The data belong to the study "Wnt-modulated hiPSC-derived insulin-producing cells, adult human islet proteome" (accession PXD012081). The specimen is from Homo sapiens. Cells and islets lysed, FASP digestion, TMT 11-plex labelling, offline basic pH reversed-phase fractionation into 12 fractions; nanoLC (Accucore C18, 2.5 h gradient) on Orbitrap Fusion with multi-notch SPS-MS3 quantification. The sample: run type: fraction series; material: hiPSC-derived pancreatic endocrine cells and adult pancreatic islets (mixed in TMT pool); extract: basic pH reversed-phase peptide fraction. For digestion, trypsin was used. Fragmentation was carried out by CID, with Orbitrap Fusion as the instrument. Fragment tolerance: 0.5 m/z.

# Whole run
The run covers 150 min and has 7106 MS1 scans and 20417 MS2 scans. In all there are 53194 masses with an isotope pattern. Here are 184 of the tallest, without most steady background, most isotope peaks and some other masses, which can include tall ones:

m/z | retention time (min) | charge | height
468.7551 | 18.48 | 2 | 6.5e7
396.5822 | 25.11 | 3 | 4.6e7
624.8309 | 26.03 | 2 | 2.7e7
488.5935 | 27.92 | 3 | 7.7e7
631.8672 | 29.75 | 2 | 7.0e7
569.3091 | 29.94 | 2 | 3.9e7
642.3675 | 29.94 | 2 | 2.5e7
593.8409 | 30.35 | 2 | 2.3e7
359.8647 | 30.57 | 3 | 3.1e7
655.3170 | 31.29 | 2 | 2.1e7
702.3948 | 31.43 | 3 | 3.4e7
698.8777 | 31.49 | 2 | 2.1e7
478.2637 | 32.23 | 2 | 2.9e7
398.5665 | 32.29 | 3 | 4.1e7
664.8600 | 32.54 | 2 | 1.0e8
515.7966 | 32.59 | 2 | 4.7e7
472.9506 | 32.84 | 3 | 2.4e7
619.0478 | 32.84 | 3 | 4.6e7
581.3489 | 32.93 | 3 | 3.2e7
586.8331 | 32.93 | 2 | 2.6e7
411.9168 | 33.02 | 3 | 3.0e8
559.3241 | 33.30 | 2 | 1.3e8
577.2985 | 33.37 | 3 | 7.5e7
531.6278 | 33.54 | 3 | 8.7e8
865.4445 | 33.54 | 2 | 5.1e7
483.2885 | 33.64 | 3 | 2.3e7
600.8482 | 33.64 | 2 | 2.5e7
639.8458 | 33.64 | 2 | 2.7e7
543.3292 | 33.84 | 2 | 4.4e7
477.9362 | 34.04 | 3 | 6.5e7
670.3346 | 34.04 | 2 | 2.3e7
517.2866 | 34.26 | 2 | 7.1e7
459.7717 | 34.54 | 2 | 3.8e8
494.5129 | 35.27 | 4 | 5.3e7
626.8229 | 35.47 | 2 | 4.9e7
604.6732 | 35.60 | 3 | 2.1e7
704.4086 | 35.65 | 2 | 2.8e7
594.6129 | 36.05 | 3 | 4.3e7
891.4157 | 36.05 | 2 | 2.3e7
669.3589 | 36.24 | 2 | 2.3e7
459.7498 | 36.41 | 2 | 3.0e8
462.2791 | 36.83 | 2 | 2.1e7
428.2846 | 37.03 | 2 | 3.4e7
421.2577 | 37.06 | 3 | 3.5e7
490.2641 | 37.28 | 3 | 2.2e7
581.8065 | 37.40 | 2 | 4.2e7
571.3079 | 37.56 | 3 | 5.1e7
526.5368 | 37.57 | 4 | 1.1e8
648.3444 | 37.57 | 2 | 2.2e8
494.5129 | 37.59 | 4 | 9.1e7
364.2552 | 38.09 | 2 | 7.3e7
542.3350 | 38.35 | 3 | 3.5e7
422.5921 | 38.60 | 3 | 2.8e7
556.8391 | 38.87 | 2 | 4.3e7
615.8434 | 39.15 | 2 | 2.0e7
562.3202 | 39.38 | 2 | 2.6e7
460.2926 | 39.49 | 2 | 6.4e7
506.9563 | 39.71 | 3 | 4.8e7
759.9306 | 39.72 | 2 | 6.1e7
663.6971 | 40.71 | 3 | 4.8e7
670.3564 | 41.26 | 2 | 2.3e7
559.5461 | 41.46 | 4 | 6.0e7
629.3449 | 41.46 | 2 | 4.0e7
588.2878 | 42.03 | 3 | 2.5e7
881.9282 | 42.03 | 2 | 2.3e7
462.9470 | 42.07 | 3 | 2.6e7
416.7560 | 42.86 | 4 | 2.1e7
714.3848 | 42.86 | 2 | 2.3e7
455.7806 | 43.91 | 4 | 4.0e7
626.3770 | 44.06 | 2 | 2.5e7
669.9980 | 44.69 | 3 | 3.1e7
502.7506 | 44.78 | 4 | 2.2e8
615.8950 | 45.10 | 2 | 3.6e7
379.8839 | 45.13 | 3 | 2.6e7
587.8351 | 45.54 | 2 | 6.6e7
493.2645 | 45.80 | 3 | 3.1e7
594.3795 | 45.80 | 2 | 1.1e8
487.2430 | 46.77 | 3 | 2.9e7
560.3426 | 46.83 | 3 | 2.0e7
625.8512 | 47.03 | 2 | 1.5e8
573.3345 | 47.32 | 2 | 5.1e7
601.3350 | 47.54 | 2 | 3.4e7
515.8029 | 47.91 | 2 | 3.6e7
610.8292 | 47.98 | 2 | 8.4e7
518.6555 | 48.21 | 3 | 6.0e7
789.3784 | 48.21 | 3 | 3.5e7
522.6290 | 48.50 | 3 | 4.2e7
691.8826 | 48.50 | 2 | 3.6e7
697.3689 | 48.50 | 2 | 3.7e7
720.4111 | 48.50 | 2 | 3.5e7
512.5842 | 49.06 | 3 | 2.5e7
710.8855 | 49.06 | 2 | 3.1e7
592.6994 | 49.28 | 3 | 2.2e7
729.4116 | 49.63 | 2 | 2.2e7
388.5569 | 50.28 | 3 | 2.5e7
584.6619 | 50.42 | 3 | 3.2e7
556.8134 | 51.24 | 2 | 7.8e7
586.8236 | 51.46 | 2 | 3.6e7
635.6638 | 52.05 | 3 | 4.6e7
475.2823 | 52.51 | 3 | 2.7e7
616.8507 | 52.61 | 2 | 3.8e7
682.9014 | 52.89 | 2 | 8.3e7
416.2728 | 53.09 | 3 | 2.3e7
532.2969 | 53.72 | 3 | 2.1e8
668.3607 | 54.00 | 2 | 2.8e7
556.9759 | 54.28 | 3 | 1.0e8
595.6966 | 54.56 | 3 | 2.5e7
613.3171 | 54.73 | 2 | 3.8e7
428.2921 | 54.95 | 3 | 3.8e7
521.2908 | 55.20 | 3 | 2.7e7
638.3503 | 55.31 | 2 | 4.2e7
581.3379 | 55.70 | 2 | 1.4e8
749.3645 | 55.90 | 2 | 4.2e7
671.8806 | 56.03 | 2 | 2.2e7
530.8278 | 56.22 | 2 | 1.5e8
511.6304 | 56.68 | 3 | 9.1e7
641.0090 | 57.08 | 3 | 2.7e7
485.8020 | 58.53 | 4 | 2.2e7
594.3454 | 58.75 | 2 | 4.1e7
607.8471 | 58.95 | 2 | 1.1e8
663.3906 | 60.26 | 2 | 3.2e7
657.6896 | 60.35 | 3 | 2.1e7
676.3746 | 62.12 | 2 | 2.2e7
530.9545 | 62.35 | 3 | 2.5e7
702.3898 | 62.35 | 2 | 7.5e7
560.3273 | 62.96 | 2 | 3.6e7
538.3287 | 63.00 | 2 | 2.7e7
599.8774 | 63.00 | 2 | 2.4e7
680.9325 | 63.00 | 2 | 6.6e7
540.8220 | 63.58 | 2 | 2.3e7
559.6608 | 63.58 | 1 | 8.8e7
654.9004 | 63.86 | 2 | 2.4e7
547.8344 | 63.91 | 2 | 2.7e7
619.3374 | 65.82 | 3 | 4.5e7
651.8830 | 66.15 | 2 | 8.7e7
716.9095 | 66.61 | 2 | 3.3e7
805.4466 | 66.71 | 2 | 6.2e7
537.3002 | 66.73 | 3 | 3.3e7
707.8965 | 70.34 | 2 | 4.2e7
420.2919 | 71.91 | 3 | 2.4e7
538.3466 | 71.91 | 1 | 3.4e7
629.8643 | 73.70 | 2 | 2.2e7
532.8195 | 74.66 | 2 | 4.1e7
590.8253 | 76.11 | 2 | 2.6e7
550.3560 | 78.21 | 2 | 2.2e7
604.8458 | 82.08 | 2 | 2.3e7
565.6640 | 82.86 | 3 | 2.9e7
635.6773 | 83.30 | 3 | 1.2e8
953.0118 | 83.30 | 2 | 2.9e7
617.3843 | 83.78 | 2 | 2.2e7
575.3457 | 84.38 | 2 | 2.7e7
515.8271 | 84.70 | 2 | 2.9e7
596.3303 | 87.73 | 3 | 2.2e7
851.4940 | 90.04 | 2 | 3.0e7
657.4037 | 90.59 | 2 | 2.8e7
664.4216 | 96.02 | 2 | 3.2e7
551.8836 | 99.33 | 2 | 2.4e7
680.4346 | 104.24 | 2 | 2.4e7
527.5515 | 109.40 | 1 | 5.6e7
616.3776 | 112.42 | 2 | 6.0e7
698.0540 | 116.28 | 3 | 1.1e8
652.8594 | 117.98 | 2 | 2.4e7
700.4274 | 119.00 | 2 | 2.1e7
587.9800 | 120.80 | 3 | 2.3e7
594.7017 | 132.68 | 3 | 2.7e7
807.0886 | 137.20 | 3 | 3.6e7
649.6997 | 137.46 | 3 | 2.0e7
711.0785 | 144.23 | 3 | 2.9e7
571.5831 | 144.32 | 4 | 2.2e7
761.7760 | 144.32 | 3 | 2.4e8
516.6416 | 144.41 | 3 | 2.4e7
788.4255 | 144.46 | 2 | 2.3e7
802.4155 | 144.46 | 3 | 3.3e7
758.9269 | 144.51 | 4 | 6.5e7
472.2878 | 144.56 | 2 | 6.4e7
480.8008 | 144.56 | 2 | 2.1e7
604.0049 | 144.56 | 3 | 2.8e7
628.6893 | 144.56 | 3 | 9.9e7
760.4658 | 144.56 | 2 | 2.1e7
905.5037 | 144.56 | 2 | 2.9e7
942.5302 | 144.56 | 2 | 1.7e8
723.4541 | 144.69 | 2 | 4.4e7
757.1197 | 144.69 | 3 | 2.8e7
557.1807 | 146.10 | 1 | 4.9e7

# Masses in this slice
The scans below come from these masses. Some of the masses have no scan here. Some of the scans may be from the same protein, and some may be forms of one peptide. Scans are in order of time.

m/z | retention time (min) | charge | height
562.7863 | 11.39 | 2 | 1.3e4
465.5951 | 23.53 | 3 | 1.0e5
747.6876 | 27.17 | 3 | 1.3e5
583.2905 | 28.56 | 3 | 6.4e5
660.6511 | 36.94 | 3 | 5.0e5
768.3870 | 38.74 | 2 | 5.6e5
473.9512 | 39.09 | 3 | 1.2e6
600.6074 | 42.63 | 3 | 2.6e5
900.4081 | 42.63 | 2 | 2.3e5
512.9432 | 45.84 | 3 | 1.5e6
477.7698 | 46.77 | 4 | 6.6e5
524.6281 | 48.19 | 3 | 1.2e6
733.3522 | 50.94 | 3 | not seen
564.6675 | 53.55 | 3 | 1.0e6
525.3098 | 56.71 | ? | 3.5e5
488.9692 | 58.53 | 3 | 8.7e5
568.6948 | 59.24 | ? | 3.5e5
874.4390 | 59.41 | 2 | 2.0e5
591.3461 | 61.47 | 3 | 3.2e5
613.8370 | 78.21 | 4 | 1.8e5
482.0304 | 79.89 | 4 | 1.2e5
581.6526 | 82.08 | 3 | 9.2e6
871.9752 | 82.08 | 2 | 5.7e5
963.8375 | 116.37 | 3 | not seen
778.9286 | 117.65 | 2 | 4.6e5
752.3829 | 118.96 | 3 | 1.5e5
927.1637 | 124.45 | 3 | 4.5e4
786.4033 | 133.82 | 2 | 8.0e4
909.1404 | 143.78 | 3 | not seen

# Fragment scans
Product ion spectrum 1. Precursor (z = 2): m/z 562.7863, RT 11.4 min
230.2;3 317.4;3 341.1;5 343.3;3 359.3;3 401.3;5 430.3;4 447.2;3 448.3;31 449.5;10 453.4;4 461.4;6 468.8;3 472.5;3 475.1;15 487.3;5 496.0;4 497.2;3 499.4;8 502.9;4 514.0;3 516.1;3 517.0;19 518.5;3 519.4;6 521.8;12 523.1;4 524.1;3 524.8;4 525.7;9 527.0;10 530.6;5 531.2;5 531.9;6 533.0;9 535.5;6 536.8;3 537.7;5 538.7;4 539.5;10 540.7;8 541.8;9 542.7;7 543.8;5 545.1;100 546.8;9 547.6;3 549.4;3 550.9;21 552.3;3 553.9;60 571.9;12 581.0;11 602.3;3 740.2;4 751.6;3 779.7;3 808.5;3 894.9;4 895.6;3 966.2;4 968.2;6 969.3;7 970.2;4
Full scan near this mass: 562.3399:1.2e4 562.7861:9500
Peak annotations:
* 461.4 = b3
* 518.5 = b4
* 553.9 = parent-H2O(2+)
Peptide: [TMT6plex]-SGSGNFGGGR
Confidence: 0.90

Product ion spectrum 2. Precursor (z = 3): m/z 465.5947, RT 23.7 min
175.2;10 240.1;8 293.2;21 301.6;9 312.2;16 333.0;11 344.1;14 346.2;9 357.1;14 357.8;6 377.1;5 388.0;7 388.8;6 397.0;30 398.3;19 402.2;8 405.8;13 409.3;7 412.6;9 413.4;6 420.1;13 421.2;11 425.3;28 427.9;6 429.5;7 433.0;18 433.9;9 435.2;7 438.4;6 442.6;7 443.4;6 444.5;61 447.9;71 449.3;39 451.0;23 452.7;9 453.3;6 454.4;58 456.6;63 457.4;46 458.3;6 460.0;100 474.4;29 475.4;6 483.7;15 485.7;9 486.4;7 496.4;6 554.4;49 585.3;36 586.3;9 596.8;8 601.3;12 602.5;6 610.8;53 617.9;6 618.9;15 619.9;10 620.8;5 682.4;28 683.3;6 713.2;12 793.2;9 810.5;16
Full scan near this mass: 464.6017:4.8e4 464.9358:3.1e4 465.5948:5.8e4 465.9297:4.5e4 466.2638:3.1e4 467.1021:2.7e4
Peak annotations:
* 175.2 = y1
* 312.2 = y2
* 425.3 = y3
* 554.4 = y4
* 682.4 = y5
* 810.5 = y6
* 405.8 = y6(2+)
* 344.1 = b1
* 585.3 = b3
* 357.1 = b4(2+)
* 485.7 = b6(2+)
* 610.8 = b8(2+)
* 429.5 = a2
* 460.0 = parent-H2O(3+)
* 586.3 = b3+i
* 683.3 = y5+i
Peptide: [TMT6plex]-NLQQQELHR
Confidence: 0.99

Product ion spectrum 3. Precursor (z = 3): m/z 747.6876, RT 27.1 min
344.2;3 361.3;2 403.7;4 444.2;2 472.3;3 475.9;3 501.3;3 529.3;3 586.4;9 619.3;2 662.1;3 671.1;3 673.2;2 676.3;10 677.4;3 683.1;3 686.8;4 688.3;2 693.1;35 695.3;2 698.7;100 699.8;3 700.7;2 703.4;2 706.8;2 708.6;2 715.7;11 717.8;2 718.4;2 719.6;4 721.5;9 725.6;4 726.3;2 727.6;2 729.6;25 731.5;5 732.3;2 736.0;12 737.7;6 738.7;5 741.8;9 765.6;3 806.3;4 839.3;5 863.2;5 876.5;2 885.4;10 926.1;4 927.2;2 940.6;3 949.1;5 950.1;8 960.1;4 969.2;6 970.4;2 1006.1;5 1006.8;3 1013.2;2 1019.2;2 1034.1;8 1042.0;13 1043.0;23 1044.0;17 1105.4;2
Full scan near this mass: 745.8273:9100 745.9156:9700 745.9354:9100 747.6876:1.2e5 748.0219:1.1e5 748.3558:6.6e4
Peak annotations:
* 885.4 = y18(2+)
* 806.3 = b6
* 863.2 = b7
* 1019.2 = b9-H2O
* 693.1 = y6 or b13(2+)
* 741.8 = parent-H2O(3+)
Peptide: [TMT6plex]-NQGGYGGSSSSSSYGSGR[Methyl]RF
Confidence: 0.20
Close rivals: [TMT6plex]-NQGGYGGSSSSSSYGSGRR[Methyl]F 0.15; something unlisted 0.65
These differ only in where the modification sits.

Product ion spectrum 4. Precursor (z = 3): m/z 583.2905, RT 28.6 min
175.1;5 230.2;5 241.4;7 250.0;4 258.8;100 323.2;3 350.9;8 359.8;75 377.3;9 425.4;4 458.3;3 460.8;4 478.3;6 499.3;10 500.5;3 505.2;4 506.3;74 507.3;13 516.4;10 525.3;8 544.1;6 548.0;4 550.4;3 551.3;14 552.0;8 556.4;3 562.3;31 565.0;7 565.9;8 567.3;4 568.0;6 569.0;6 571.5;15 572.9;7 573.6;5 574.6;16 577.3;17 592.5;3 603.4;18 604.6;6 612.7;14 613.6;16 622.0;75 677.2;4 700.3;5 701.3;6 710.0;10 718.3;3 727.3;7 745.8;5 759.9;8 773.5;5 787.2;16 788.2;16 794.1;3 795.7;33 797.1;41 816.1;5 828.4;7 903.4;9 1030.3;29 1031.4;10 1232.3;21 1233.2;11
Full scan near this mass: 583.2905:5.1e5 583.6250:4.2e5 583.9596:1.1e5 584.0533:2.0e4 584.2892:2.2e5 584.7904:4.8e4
Peak annotations:
* 175.1 = y1
* 230.2 = y3(2+)
* 516.4 = y4
* 258.8 = y4(2+)
* 718.3 = y6
* 359.8 = y6(2+)
* 460.8 = y8(2+)
* 573.6 = y10(2+)
* 622.0 = y11(2+)
* 377.3 = b1
* 506.3 = b2
* 603.4 = b3
* 828.4 = b5
* 1030.3 = b7
* 787.2 = b12(2+)
* 499.3 = y4-NH3
* 903.4 = y8-NH3
* 612.7 = y11-H2O(2+)
* 550.4 = b8-H2O(2+)
* 478.3 = a2
* 350.9 = y6-H2O(2+) or b4(2+)
* 577.3 = parent-H2O(3+)
* 507.3 = b2+i
* 604.6 = b3+i
* 1031.4 = b7+i
Peptide: [TMT6plex]-FEPPQSDSDGQRR
Confidence: 0.99

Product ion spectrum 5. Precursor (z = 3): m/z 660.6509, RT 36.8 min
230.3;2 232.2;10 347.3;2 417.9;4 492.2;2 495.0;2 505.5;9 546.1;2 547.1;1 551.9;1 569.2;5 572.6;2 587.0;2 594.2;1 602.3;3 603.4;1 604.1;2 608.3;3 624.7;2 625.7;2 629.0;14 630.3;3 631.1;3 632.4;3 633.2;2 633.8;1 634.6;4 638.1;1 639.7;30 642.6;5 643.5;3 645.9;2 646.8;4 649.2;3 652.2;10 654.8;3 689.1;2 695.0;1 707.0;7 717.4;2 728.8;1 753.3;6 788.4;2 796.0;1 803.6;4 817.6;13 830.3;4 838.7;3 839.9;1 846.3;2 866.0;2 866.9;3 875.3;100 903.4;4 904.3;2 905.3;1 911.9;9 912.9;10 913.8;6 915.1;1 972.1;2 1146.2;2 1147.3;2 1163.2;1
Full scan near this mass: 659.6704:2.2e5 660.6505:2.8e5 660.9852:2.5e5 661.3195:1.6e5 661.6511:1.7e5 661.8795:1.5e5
Peak annotations:
* 232.2 = y2
* 652.2 = y11(2+)
* 417.9 = b4(2+)
* 632.4 = b8(2+)
* 689.1 = b9(2+)
* 817.6 = b11(2+)
* 875.3 = b12(2+)
* 654.8 = parent-H2O(3+)
Peptide: [TMT6plex]-C[Carbamidomethyl]QC[Carbamidomethyl]RPGFQLQEDGR
Confidence: 0.99

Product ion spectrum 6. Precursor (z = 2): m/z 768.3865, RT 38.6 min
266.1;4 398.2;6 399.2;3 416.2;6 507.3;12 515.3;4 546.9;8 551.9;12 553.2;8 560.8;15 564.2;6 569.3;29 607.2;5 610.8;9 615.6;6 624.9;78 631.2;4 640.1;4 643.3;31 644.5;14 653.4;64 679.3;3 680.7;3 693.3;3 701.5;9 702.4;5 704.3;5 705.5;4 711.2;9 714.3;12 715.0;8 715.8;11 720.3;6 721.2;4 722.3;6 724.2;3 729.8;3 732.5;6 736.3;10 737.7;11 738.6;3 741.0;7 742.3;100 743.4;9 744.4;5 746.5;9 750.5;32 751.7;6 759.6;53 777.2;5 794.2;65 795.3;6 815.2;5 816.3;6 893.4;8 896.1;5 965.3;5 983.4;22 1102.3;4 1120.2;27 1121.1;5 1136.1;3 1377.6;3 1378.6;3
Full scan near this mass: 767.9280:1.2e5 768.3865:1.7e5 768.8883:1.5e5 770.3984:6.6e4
Peak annotations:
* 416.2 = y4
* 553.2 = y5
* 640.1 = y6
* 794.2 = y8
* 893.4 = y9
* 643.3 = b5
* 742.3 = b6
* 983.4 = b9
* 560.8 = b10(2+)
* 624.9 = b11(2+)
* 653.4 = b12(2+)
* 777.2 = y8-NH3
* 724.2 = b6-H2O
* 551.9 = b10-H2O(2+)
* 714.3 = a6
* 759.6 = parent-H2O(2+)
* 644.5 = b5+i
* 743.4 = b6+i
* 795.3 = y8+i
Peptide: [TMT6plex]-GLGGEVPGSHQGPD
Confidence: 0.99

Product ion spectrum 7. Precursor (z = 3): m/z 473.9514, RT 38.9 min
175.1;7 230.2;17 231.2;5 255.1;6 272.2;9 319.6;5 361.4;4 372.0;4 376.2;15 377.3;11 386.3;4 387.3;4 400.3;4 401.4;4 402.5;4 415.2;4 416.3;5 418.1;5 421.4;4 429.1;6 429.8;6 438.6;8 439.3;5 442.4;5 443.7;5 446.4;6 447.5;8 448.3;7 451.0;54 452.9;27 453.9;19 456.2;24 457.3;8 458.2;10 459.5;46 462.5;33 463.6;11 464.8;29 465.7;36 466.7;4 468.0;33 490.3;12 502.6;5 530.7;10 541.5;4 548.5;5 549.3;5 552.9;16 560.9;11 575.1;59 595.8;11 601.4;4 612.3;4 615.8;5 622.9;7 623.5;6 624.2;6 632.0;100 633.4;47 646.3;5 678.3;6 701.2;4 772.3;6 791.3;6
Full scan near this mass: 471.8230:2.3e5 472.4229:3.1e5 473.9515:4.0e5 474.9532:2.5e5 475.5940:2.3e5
Peak annotations:
* 175.1 = y1
* 272.2 = y2
* 372.0 = y4(2+)
* 465.7 = y6(2+)
* 530.7 = y7(2+)
* 490.3 = b2
* 678.3 = b4
* 791.3 = b5
* 575.1 = b6(2+)
* 623.5 = b7(2+)
* 462.5 = a2
* 468.0 = parent-H2O(3+)
Peptide: [TMT6plex]-MESTIK[TMT6plex]PR
Confidence: 0.98

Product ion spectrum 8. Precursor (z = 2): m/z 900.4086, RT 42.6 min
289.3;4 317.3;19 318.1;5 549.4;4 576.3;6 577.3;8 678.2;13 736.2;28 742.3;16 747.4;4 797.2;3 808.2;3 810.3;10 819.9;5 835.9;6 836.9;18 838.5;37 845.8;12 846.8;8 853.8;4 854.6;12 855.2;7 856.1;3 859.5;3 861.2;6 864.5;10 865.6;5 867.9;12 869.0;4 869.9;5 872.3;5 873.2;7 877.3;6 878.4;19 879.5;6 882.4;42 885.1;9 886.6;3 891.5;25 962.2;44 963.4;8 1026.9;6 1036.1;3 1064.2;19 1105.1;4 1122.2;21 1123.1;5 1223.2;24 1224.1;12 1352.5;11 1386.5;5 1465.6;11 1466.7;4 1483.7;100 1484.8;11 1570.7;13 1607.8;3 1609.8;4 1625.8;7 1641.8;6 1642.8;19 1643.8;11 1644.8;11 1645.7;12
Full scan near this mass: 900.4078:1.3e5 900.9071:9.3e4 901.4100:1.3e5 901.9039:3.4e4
Peak annotations:
* 576.3 = y5
* 736.2 = y6
* 962.2 = y8
* 1122.2 = y9
* 1223.2 = y10
* 1386.5 = y11
* 1483.7 = y12
* 742.3 = y12(2+)
* 317.3 = b1
* 577.3 = b3
* 678.2 = b4
* 838.5 = b5
* 1064.2 = b7
* 1352.5 = b10
* 1465.6 = b11
* 1625.8 = b12
* 549.4 = a3
* 810.3 = a5
* 891.5 = parent-H2O(2+)
* 963.4 = y8+i
* 1123.1 = y9+i
* 1224.1 = y10+i
* 1466.7 = b11+i
* 1484.8 = y12+i
Peptide: [TMT6plex]-SPYTC[Carbamidomethyl]PEC[Carbamidomethyl]GAIC[Carbamidomethyl]R
Confidence: 0.99

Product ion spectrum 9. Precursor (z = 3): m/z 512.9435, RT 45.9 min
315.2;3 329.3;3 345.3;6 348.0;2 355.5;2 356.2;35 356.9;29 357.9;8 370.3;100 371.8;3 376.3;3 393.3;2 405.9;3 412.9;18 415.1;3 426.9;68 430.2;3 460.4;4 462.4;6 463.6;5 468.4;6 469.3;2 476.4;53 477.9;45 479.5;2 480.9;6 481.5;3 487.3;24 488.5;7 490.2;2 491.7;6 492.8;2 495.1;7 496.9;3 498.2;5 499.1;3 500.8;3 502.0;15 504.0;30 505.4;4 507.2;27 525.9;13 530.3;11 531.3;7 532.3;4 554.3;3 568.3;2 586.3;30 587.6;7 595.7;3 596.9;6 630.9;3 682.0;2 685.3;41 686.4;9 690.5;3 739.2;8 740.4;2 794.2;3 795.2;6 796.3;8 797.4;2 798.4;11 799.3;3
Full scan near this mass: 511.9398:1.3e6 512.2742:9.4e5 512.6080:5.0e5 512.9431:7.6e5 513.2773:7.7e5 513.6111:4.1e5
Peak annotations:
* 430.2 = y4
* 487.3 = y5
* 586.3 = y6
* 685.3 = y7
* 798.4 = y8
* 739.2 = b4
* 370.3 = b4(2+)
* 426.9 = b5(2+)
* 476.4 = b6(2+)
* 525.9 = b7(2+)
* 507.2 = parent-H2O(3+)
* 686.4 = y7+i
* 740.4 = b4+i
* 799.3 = y8+i
Peptide: [TMT6plex]-N[Deamidated]C[Carbamidomethyl]PHIVVGTPGR
Confidence: 0.99

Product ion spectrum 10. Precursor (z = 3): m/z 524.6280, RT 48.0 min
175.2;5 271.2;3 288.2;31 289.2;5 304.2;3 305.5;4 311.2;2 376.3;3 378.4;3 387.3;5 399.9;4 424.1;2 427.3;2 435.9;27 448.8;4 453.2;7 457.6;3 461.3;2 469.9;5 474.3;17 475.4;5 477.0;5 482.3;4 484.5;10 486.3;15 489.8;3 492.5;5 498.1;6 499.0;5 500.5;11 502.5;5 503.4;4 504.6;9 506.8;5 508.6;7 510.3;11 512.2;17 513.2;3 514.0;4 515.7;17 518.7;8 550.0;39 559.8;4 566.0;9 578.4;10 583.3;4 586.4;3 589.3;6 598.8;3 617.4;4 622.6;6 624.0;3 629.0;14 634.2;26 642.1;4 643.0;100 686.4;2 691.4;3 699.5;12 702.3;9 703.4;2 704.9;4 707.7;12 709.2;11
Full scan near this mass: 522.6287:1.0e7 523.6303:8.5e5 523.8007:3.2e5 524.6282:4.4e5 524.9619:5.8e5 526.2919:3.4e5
Peak annotations:
* 175.2 = y1
* 288.2 = y2
* 474.3 = y4
* 589.3 = y5
* 702.3 = y6
* 435.9 = b5(2+)
* 550.0 = b7(2+)
* 578.4 = b8(2+)
* 643.0 = b9(2+)
* 699.5 = b10(2+)
* 518.7 = parent-H2O(3+)
* 475.4 = y4+i
* 703.4 = y6+i
Peptide: [TMT6plex]-LRQQDLDGELR
Confidence: 0.99

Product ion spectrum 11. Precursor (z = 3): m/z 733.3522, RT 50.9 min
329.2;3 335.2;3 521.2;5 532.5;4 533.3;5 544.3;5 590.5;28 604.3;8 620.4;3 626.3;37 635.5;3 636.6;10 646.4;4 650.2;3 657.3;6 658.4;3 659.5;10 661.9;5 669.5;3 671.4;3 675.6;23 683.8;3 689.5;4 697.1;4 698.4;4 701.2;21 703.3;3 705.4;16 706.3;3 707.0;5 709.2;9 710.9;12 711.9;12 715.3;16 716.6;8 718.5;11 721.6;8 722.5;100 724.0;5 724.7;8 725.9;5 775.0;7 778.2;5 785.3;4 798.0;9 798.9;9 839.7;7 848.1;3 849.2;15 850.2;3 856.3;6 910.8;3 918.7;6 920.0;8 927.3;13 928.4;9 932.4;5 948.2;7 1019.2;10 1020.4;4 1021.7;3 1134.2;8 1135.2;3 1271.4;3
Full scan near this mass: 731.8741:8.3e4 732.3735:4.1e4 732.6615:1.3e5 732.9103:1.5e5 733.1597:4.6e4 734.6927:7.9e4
Peak annotations:
* 521.2 = y4
* 650.2 = y5
* 778.2 = y6
* 849.2 = y7
* 948.2 = y8
* 1019.2 = y9
* 1271.4 = y11
* 636.6 = y11(2+)
* 544.3 = b3
* 657.3 = b4
* 785.3 = b5
* 856.3 = b6
* 927.3 = b7
* 590.5 = b9(2+)
* 626.3 = b10(2+)
* 675.6 = b11(2+)
* 710.9 = b12(2+)
* 775.0 = b13(2+)
* 932.4 = b16(2+)
* 658.4 = b4+i
* 850.2 = y7+i
* 928.4 = b7+i
* 1020.4 = y9+i
Peptide: [TMT6plex]-NEAIQAAHDAVAQEGQ[Deamidated]C[Carbamidomethyl]R
Confidence: 0.95

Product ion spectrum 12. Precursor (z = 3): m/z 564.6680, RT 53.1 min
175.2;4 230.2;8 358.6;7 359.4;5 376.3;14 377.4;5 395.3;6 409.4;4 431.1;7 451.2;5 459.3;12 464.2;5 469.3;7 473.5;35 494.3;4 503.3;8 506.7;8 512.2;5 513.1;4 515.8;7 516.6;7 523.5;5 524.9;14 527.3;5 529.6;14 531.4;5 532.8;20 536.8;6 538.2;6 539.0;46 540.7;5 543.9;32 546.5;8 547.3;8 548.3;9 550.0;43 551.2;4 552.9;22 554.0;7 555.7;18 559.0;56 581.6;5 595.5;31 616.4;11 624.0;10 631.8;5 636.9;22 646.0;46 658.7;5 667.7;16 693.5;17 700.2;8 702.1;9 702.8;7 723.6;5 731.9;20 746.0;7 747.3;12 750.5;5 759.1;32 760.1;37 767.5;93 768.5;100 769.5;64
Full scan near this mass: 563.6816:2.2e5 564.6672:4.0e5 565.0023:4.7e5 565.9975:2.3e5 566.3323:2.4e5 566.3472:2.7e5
Peak annotations:
* 175.2 = y1
* 503.3 = y4
* 616.4 = y5
* 747.3 = y6
* 667.7 = y9(2+)
* 359.4 = b1
* 473.5 = b4(2+)
* 539.0 = b5(2+)
* 595.5 = b6(2+)
* 646.0 = b7(2+)
* 636.9 = b7-H2O(2+)
* 693.5 = b8-H2O(2+)
* 559.0 = parent-H2O(3+)
Peptide: [TMT6plex]-EK[TMT6plex]TQMITINR
Confidence: 0.99

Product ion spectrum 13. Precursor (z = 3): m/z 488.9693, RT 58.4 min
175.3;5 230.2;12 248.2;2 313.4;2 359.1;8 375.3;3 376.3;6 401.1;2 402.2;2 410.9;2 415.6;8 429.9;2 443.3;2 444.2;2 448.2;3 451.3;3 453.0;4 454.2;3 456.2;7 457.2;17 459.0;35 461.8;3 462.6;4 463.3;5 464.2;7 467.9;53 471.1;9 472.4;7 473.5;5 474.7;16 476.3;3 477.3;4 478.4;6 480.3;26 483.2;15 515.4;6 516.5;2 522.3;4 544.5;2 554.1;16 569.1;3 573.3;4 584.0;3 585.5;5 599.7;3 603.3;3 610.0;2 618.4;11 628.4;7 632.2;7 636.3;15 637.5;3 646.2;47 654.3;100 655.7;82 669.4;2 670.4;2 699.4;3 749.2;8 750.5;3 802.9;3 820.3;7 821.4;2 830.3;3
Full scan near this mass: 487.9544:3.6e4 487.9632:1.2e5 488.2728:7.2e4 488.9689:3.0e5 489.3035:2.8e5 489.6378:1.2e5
Peak annotations:
* 415.6 = y5(2+)
* 554.1 = y7(2+)
* 359.1 = b1
* 636.3 = b3
* 749.2 = b4
* 820.3 = b5
* 646.2 = b7(2+)
* 483.2 = parent-H2O(3+)
* 637.5 = b3+i
* 821.4 = b5+i
Peptide: [TMT6plex]-EYNLALK[TMT6plex]R
Confidence: 0.99

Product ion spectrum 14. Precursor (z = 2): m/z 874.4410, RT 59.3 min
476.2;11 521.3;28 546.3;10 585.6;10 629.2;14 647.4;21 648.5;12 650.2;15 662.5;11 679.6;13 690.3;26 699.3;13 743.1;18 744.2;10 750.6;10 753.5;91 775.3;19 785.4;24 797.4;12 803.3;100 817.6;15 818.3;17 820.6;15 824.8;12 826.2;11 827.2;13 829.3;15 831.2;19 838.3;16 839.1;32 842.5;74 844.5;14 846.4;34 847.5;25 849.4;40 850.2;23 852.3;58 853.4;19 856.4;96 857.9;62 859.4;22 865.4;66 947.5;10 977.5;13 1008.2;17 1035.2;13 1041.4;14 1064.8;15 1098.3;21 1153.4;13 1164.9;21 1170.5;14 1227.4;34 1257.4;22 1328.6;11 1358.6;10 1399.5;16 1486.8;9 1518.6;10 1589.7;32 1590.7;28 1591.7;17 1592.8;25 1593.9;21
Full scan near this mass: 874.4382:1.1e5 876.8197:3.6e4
Peak annotations:
* 650.2 = y6
* 1170.5 = y8
* 585.6 = y8(2+)
* 1257.4 = y9
* 629.2 = y9(2+)
* 1358.6 = y10
* 679.6 = y10(2+)
* 753.5 = y11(2+)
* 817.6 = y12(2+)
* 1098.3 = b7
* 1227.4 = b8
* 1328.6 = b9
* 1399.5 = b10
* 1153.4 = y8-NH3
* 865.4 = parent-H2O(2+)
Peptide: [Acetyl]-AEFTSYK[TMT6plex]ETASSR
Confidence: 0.99

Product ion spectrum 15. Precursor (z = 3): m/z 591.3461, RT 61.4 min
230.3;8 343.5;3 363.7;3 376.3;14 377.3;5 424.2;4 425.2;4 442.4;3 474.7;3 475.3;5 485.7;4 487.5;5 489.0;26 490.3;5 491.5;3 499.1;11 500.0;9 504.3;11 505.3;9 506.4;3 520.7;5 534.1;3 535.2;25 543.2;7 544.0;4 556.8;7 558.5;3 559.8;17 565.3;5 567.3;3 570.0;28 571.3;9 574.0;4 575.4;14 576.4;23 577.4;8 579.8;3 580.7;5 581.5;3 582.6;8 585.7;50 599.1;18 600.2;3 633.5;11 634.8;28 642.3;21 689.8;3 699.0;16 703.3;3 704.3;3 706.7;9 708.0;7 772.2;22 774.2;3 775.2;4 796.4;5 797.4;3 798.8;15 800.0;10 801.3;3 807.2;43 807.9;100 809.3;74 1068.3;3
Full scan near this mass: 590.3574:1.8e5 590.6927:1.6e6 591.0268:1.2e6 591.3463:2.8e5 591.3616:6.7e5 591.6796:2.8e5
Peak annotations:
* 376.3 = y1
* 576.4 = y3
* 633.5 = y4
* 796.4 = y5
* 706.7 = y8(2+)
* 490.3 = b2
* 489.0 = b4(2+)
* 599.1 = b6(2+)
* 699.0 = b8(2+)
* 642.3 = b7(2+) or y7(2+)
* 585.7 = parent-H2O(3+)
* 377.3 = y1+i
* 577.4 = y3+i
* 797.4 = y5+i
Peptide: [TMT6plex]-MEK[TMT6plex]EYGSLK[TMT6plex]
Confidence: 0.99

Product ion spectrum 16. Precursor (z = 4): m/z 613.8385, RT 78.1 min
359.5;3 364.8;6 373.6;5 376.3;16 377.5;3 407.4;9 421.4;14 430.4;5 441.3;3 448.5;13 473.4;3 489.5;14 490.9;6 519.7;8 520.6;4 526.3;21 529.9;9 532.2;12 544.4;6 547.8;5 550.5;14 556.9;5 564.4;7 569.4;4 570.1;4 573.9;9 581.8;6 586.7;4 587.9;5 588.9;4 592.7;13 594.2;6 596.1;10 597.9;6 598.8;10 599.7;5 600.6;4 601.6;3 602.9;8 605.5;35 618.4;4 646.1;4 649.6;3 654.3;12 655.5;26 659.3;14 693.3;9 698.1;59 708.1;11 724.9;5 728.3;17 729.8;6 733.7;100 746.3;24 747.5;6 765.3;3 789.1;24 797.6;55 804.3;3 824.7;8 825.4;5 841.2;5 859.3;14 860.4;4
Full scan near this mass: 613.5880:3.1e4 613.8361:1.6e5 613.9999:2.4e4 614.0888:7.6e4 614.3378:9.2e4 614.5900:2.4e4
Peak annotations:
* 376.3 = y1
* 618.4 = y3
* 654.3 = y9(2+)
* 698.1 = y10(2+)
* 733.7 = y11(2+)
* 797.6 = y12(2+)
* 532.2 = y12(3+)
* 473.4 = b2
* 544.4 = b3
* 659.3 = b4
* 746.3 = b5
* 859.3 = b6
* 708.1 = b11(2+)
* 550.5 = b13(3+)
* 728.3 = b5-H2O
* 489.5 = y2 or y11(3+)
* 377.5 = y1+i
Peptide: [TMT6plex]-ENADSLQASLRPHADELK[TMT6plex]
Confidence: 0.99

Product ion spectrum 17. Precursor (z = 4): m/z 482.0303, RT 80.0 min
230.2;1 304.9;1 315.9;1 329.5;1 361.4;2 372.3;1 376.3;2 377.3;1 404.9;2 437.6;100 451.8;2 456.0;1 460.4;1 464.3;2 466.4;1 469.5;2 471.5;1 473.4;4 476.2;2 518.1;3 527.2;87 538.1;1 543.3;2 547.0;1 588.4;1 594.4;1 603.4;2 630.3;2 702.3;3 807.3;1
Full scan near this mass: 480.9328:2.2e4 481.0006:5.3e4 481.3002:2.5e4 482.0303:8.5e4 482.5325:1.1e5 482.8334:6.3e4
Peak annotations:
* 473.4 = y2
* 437.6 = y5(2+)
* 361.4 = b5(2+)
* 527.2 = b8(2+)
* 518.1 = b8-H2O(2+)
Peptide: [TMT6plex]-LAGHLSEDPRFPK[TMT6plex]
Confidence: 0.99

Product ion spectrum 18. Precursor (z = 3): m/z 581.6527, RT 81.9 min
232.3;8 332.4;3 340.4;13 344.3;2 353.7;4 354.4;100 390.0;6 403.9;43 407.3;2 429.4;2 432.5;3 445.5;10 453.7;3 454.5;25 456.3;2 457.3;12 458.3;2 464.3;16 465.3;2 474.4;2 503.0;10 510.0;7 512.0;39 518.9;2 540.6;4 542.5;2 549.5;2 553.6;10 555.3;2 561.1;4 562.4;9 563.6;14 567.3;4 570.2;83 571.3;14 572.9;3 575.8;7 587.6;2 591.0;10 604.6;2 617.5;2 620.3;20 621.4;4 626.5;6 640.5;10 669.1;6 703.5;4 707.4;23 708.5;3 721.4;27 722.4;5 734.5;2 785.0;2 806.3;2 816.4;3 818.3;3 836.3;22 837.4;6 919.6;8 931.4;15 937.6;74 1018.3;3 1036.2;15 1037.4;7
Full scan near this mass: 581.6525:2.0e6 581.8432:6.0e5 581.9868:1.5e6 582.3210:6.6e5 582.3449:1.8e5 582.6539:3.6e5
Peak annotations:
* 464.3 = y4
* 620.3 = y6
* 721.4 = y7
* 836.3 = y8
* 937.6 = y9
* 518.9 = y10(2+)
* 587.6 = y11(2+)
* 344.3 = b1
* 457.3 = b2
* 570.2 = b3
* 707.4 = b4
* 354.4 = b4(2+)
* 403.9 = b5(2+)
* 454.5 = b6(2+)
* 512.0 = b7(2+)
* 562.4 = b8(2+)
* 591.0 = b9(2+)
* 640.5 = b10(2+)
* 669.1 = b11(2+)
* 734.5 = b12(2+)
* 785.0 = b13(2+)
* 503.0 = b7-H2O(2+)
* 542.5 = a3
* 553.6 = b8-H2O(2+) or b3-NH3
* 575.8 = parent-H2O(3+)
* 458.3 = b2+i
* 465.3 = y4+i
* 571.3 = b3+i
* 621.4 = y6+i
* 708.5 = b4+i
* 722.4 = y7+i
* 837.4 = y8+i
Peptide: [TMT6plex]-NLLHVTDTGVGMTR
Confidence: 0.99

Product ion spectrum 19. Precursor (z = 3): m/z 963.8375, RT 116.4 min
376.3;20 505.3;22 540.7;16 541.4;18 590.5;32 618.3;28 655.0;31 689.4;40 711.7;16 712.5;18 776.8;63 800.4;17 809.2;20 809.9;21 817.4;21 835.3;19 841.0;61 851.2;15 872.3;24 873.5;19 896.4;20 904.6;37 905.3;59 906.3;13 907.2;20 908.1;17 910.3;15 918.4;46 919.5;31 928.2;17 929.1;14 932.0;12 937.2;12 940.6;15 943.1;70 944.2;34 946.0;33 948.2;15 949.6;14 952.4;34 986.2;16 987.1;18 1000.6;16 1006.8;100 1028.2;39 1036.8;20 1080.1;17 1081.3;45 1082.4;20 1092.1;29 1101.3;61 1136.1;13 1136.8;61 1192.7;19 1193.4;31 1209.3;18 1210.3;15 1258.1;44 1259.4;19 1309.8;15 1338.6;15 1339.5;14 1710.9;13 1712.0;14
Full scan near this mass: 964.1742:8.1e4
Peak annotations:
* 376.3 = y1
* 505.3 = y2
* 618.3 = y3
* 689.4 = y4
* 817.4 = y5
* 918.4 = y6
* 1081.3 = y7
* 1209.3 = y8
* 1338.6 = y9
* 1710.9 = y12
* 872.3 = b7
* 540.7 = b9(2+)
* 590.5 = b10(2+)
* 655.0 = b11(2+)
* 711.7 = b12(2+)
* 776.8 = b13(2+)
* 841.0 = b14(2+)
* 904.6 = b15(2+)
* 986.2 = b16(2+)
* 1036.8 = b17(2+)
* 1101.3 = b18(2+)
* 1136.8 = b19(2+)
* 1193.4 = b20(2+)
* 1258.1 = b21(2+)
* 800.4 = y5-NH3
* 1000.6 = y15-H2O(2+)
* 1092.1 = b18-H2O(2+)
* 919.5 = y6+i
* 1082.4 = y7+i
* 1210.3 = y8+i
* 1339.5 = y9+i
* 1712.0 = y12+i
Peptide: [TMT6plex]-AINSSGLAHVENEEQYTQALEK[TMT6plex]
Confidence: 0.99

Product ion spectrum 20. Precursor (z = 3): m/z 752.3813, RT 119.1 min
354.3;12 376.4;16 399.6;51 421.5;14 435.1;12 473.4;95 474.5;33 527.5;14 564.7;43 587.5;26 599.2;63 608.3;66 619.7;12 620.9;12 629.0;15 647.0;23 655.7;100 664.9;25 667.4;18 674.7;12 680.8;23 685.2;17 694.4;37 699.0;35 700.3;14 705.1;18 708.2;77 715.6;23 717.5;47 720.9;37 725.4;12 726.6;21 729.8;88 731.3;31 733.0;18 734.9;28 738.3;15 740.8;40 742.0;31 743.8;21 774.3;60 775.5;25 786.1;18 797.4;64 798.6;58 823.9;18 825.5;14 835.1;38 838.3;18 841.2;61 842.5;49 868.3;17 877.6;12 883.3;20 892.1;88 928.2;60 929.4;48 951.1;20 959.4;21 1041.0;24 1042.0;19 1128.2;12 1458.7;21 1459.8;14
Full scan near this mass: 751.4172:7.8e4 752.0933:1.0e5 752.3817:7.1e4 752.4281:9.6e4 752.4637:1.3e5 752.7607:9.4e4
Peak annotations:
* 841.2 = y6
* 928.2 = y7
* 629.0 = y10(2+)
* 774.3 = b5
* 608.3 = b9(2+)
* 664.9 = b10(2+)
* 708.2 = b11(2+)
* 959.4 = b15(2+)
* 1041.0 = b16(2+)
* 619.7 = y10-H2O(2+)
* 699.0 = b11-H2O(2+)
* 564.7 = y9(2+) or b8(2+)
* 775.5 = b5+i
Peptide: [TMT6plex]-ILASC[Carbamidomethyl]PQQSLSPENYYR
Confidence: 0.90

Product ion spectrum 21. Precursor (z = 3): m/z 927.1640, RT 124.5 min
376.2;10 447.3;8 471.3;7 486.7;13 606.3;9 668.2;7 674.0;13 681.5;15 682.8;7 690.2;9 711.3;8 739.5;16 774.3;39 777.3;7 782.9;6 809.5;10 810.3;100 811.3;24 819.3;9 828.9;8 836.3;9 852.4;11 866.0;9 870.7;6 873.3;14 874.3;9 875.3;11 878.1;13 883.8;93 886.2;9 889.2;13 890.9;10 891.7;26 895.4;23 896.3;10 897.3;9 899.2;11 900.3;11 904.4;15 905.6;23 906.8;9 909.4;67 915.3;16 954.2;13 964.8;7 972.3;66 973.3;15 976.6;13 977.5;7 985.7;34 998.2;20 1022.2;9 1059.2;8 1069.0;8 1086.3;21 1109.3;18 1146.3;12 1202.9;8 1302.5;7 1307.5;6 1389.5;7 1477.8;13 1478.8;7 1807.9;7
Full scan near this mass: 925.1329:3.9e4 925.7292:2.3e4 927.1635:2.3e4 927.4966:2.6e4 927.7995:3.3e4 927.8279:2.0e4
Peak annotations:
* 376.2 = y1
* 606.3 = y3
* 774.3 = y5
* 875.3 = y6
* 972.3 = y7
* 486.7 = y7(2+)
* 1086.3 = y8
* 1302.5 = y10
* 836.3 = y14(2+)
* 985.7 = y17(2+)
* 471.3 = b2
* 681.5 = b4
* 810.3 = b5
* 1022.2 = b7
* 1109.3 = b8
* 1307.5 = b10
* 682.8 = b11(2+)
* 1477.8 = b12
* 739.5 = b12(2+)
* 782.9 = b13(2+)
* 1807.9 = b15
* 904.4 = b15(2+)
* 1202.9 = b21(2+)
* 674.0 = b11-H2O(2+)
* 895.4 = b15-H2O(2+)
* 811.3 = b5+i
* 973.3 = y7+i
* 1478.8 = b12+i
Peptide: [TMT6plex]-IQPLEPDSPTGLSENPTPATEK[TMT6plex]
Confidence: 0.99

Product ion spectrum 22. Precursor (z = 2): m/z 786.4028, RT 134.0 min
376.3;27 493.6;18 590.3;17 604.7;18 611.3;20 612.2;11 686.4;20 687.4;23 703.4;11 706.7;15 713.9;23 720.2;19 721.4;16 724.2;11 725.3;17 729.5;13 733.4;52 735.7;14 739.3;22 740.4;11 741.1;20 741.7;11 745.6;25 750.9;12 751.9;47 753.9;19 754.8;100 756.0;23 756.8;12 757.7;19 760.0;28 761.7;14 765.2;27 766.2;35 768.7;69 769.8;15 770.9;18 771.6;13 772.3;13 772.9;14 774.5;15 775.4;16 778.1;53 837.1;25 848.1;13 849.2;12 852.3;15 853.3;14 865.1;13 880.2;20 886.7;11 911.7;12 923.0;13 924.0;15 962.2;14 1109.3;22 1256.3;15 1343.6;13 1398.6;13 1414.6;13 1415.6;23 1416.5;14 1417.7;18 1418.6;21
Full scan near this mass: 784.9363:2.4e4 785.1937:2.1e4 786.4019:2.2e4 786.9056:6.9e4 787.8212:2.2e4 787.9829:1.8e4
Peak annotations: no assignments
Peptide: unknown

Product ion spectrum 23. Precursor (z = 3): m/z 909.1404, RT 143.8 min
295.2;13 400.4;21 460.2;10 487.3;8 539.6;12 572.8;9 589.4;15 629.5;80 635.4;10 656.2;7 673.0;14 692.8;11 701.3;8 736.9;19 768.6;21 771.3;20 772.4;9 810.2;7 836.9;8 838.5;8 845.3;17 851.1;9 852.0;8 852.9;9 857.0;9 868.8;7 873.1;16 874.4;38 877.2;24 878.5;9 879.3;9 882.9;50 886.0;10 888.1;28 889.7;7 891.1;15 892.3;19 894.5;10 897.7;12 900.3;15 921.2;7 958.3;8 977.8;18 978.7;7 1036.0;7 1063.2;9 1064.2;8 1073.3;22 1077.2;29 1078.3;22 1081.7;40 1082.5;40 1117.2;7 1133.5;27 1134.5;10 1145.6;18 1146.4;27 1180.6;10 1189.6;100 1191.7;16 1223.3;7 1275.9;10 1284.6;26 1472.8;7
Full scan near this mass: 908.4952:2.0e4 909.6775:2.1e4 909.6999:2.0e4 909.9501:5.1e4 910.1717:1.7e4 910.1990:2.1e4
Peak annotations:
* 589.4 = y3
* 295.2 = y3(2+)
* 1077.2 = y7
* 977.8 = y14(2+)
* 1036.0 = y15(2+)
* 1133.5 = y17(2+)
* 460.2 = b2
* 656.2 = b4
* 771.3 = b5
* 900.3 = b6
* 1223.3 = b8
* 768.6 = b11(2+)
* 1275.9 = b18(2+)
* 772.4 = b5+i
* 1078.3 = y7+i
Peptide: [TMT6plex]-TEPVDEYC[Carbamidomethyl]IQALPEFDGK[TMT6plex]R
Confidence: 0.90

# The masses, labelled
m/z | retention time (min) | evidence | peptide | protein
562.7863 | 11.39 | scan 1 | [TMT6plex]-SGSGNFGGGR | HNRNPA1 (or a close relative)
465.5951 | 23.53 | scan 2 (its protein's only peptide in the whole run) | [TMT6plex]-NLQQQELHR | SMG6 (rests on one peptide)
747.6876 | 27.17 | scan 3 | [TMT6plex]-NQGGYGGSSSSSSYGSGR[Methyl]RF (only a guess) | HNRNPA1 (or a close relative), if the peptide is right
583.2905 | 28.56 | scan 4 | [TMT6plex]-FEPPQSDSDGQRR | U2SURP
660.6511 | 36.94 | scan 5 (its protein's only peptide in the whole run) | [TMT6plex]-C[Carbamidomethyl]QC[Carbamidomethyl]RPGFQLQEDGR | MEGF6 (rests on one peptide)
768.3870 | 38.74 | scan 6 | [TMT6plex]-GLGGEVPGSHQGPD | TMEM205
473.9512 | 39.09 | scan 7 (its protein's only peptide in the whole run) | [TMT6plex]-MESTIK[TMT6plex]PR | CHCHD6 (rests on one peptide)
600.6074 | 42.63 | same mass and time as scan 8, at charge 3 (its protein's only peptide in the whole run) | [TMT6plex]-SPYTC[Carbamidomethyl]PEC[Carbamidomethyl]GAIC[Carbamidomethyl]R | ZNF532 (rests on one peptide)
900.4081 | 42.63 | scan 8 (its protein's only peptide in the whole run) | [TMT6plex]-SPYTC[Carbamidomethyl]PEC[Carbamidomethyl]GAIC[Carbamidomethyl]R | ZNF532 (rests on one peptide)
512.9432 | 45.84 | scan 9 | [TMT6plex]-N[Deamidated]C[Carbamidomethyl]PHIVVGTPGR | DDX39B
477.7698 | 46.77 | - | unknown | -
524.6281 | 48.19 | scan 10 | [TMT6plex]-LRQQDLDGELR | CDC5L
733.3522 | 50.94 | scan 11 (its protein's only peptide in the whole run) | [TMT6plex]-NEAIQAAHDAVAQEGQ[Deamidated]C[Carbamidomethyl]R | UCHL1 (rests on one peptide)
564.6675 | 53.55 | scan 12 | [TMT6plex]-EK[TMT6plex]TQMITINR | CCAR1
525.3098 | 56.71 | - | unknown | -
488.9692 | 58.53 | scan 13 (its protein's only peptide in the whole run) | [TMT6plex]-EYNLALK[TMT6plex]R | LRRC41 (rests on one peptide)
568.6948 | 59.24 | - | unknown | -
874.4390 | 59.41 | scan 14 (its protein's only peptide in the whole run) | [Acetyl]-AEFTSYK[TMT6plex]ETASSR | LUZP1 (rests on one peptide)
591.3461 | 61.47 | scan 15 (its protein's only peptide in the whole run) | [TMT6plex]-MEK[TMT6plex]EYGSLK[TMT6plex] | SCG3 (rests on one peptide)
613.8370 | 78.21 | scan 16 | [TMT6plex]-ENADSLQASLRPHADELK[TMT6plex] | APOA4
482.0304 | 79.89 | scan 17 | [TMT6plex]-LAGHLSEDPRFPK[TMT6plex] | QSOX2
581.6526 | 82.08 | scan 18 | [TMT6plex]-NLLHVTDTGVGMTR | HSP90B1
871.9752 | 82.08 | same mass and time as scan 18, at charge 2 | [TMT6plex]-NLLHVTDTGVGMTR | HSP90B1
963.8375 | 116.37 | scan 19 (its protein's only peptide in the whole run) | [TMT6plex]-AINSSGLAHVENEEQYTQALEK[TMT6plex] | ASAP2 (rests on one peptide)
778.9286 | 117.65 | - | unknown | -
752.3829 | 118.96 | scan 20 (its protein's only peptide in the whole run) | [TMT6plex]-ILASC[Carbamidomethyl]PQQSLSPENYYR | TANGO6 (rests on one peptide)
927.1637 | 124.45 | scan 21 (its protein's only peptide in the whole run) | [TMT6plex]-IQPLEPDSPTGLSENPTPATEK[TMT6plex] | ZBTB21 (rests on one peptide)
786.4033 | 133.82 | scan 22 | unknown | -
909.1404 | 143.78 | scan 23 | [TMT6plex]-TEPVDEYC[Carbamidomethyl]IQALPEFDGK[TMT6plex]R | HSP90B1

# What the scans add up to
- Scans 18 and 23: 2 peptides of Endoplasmin (HSP90B1, P14625). These scans cover residues 143-156 and 569-587 of its 803 residues.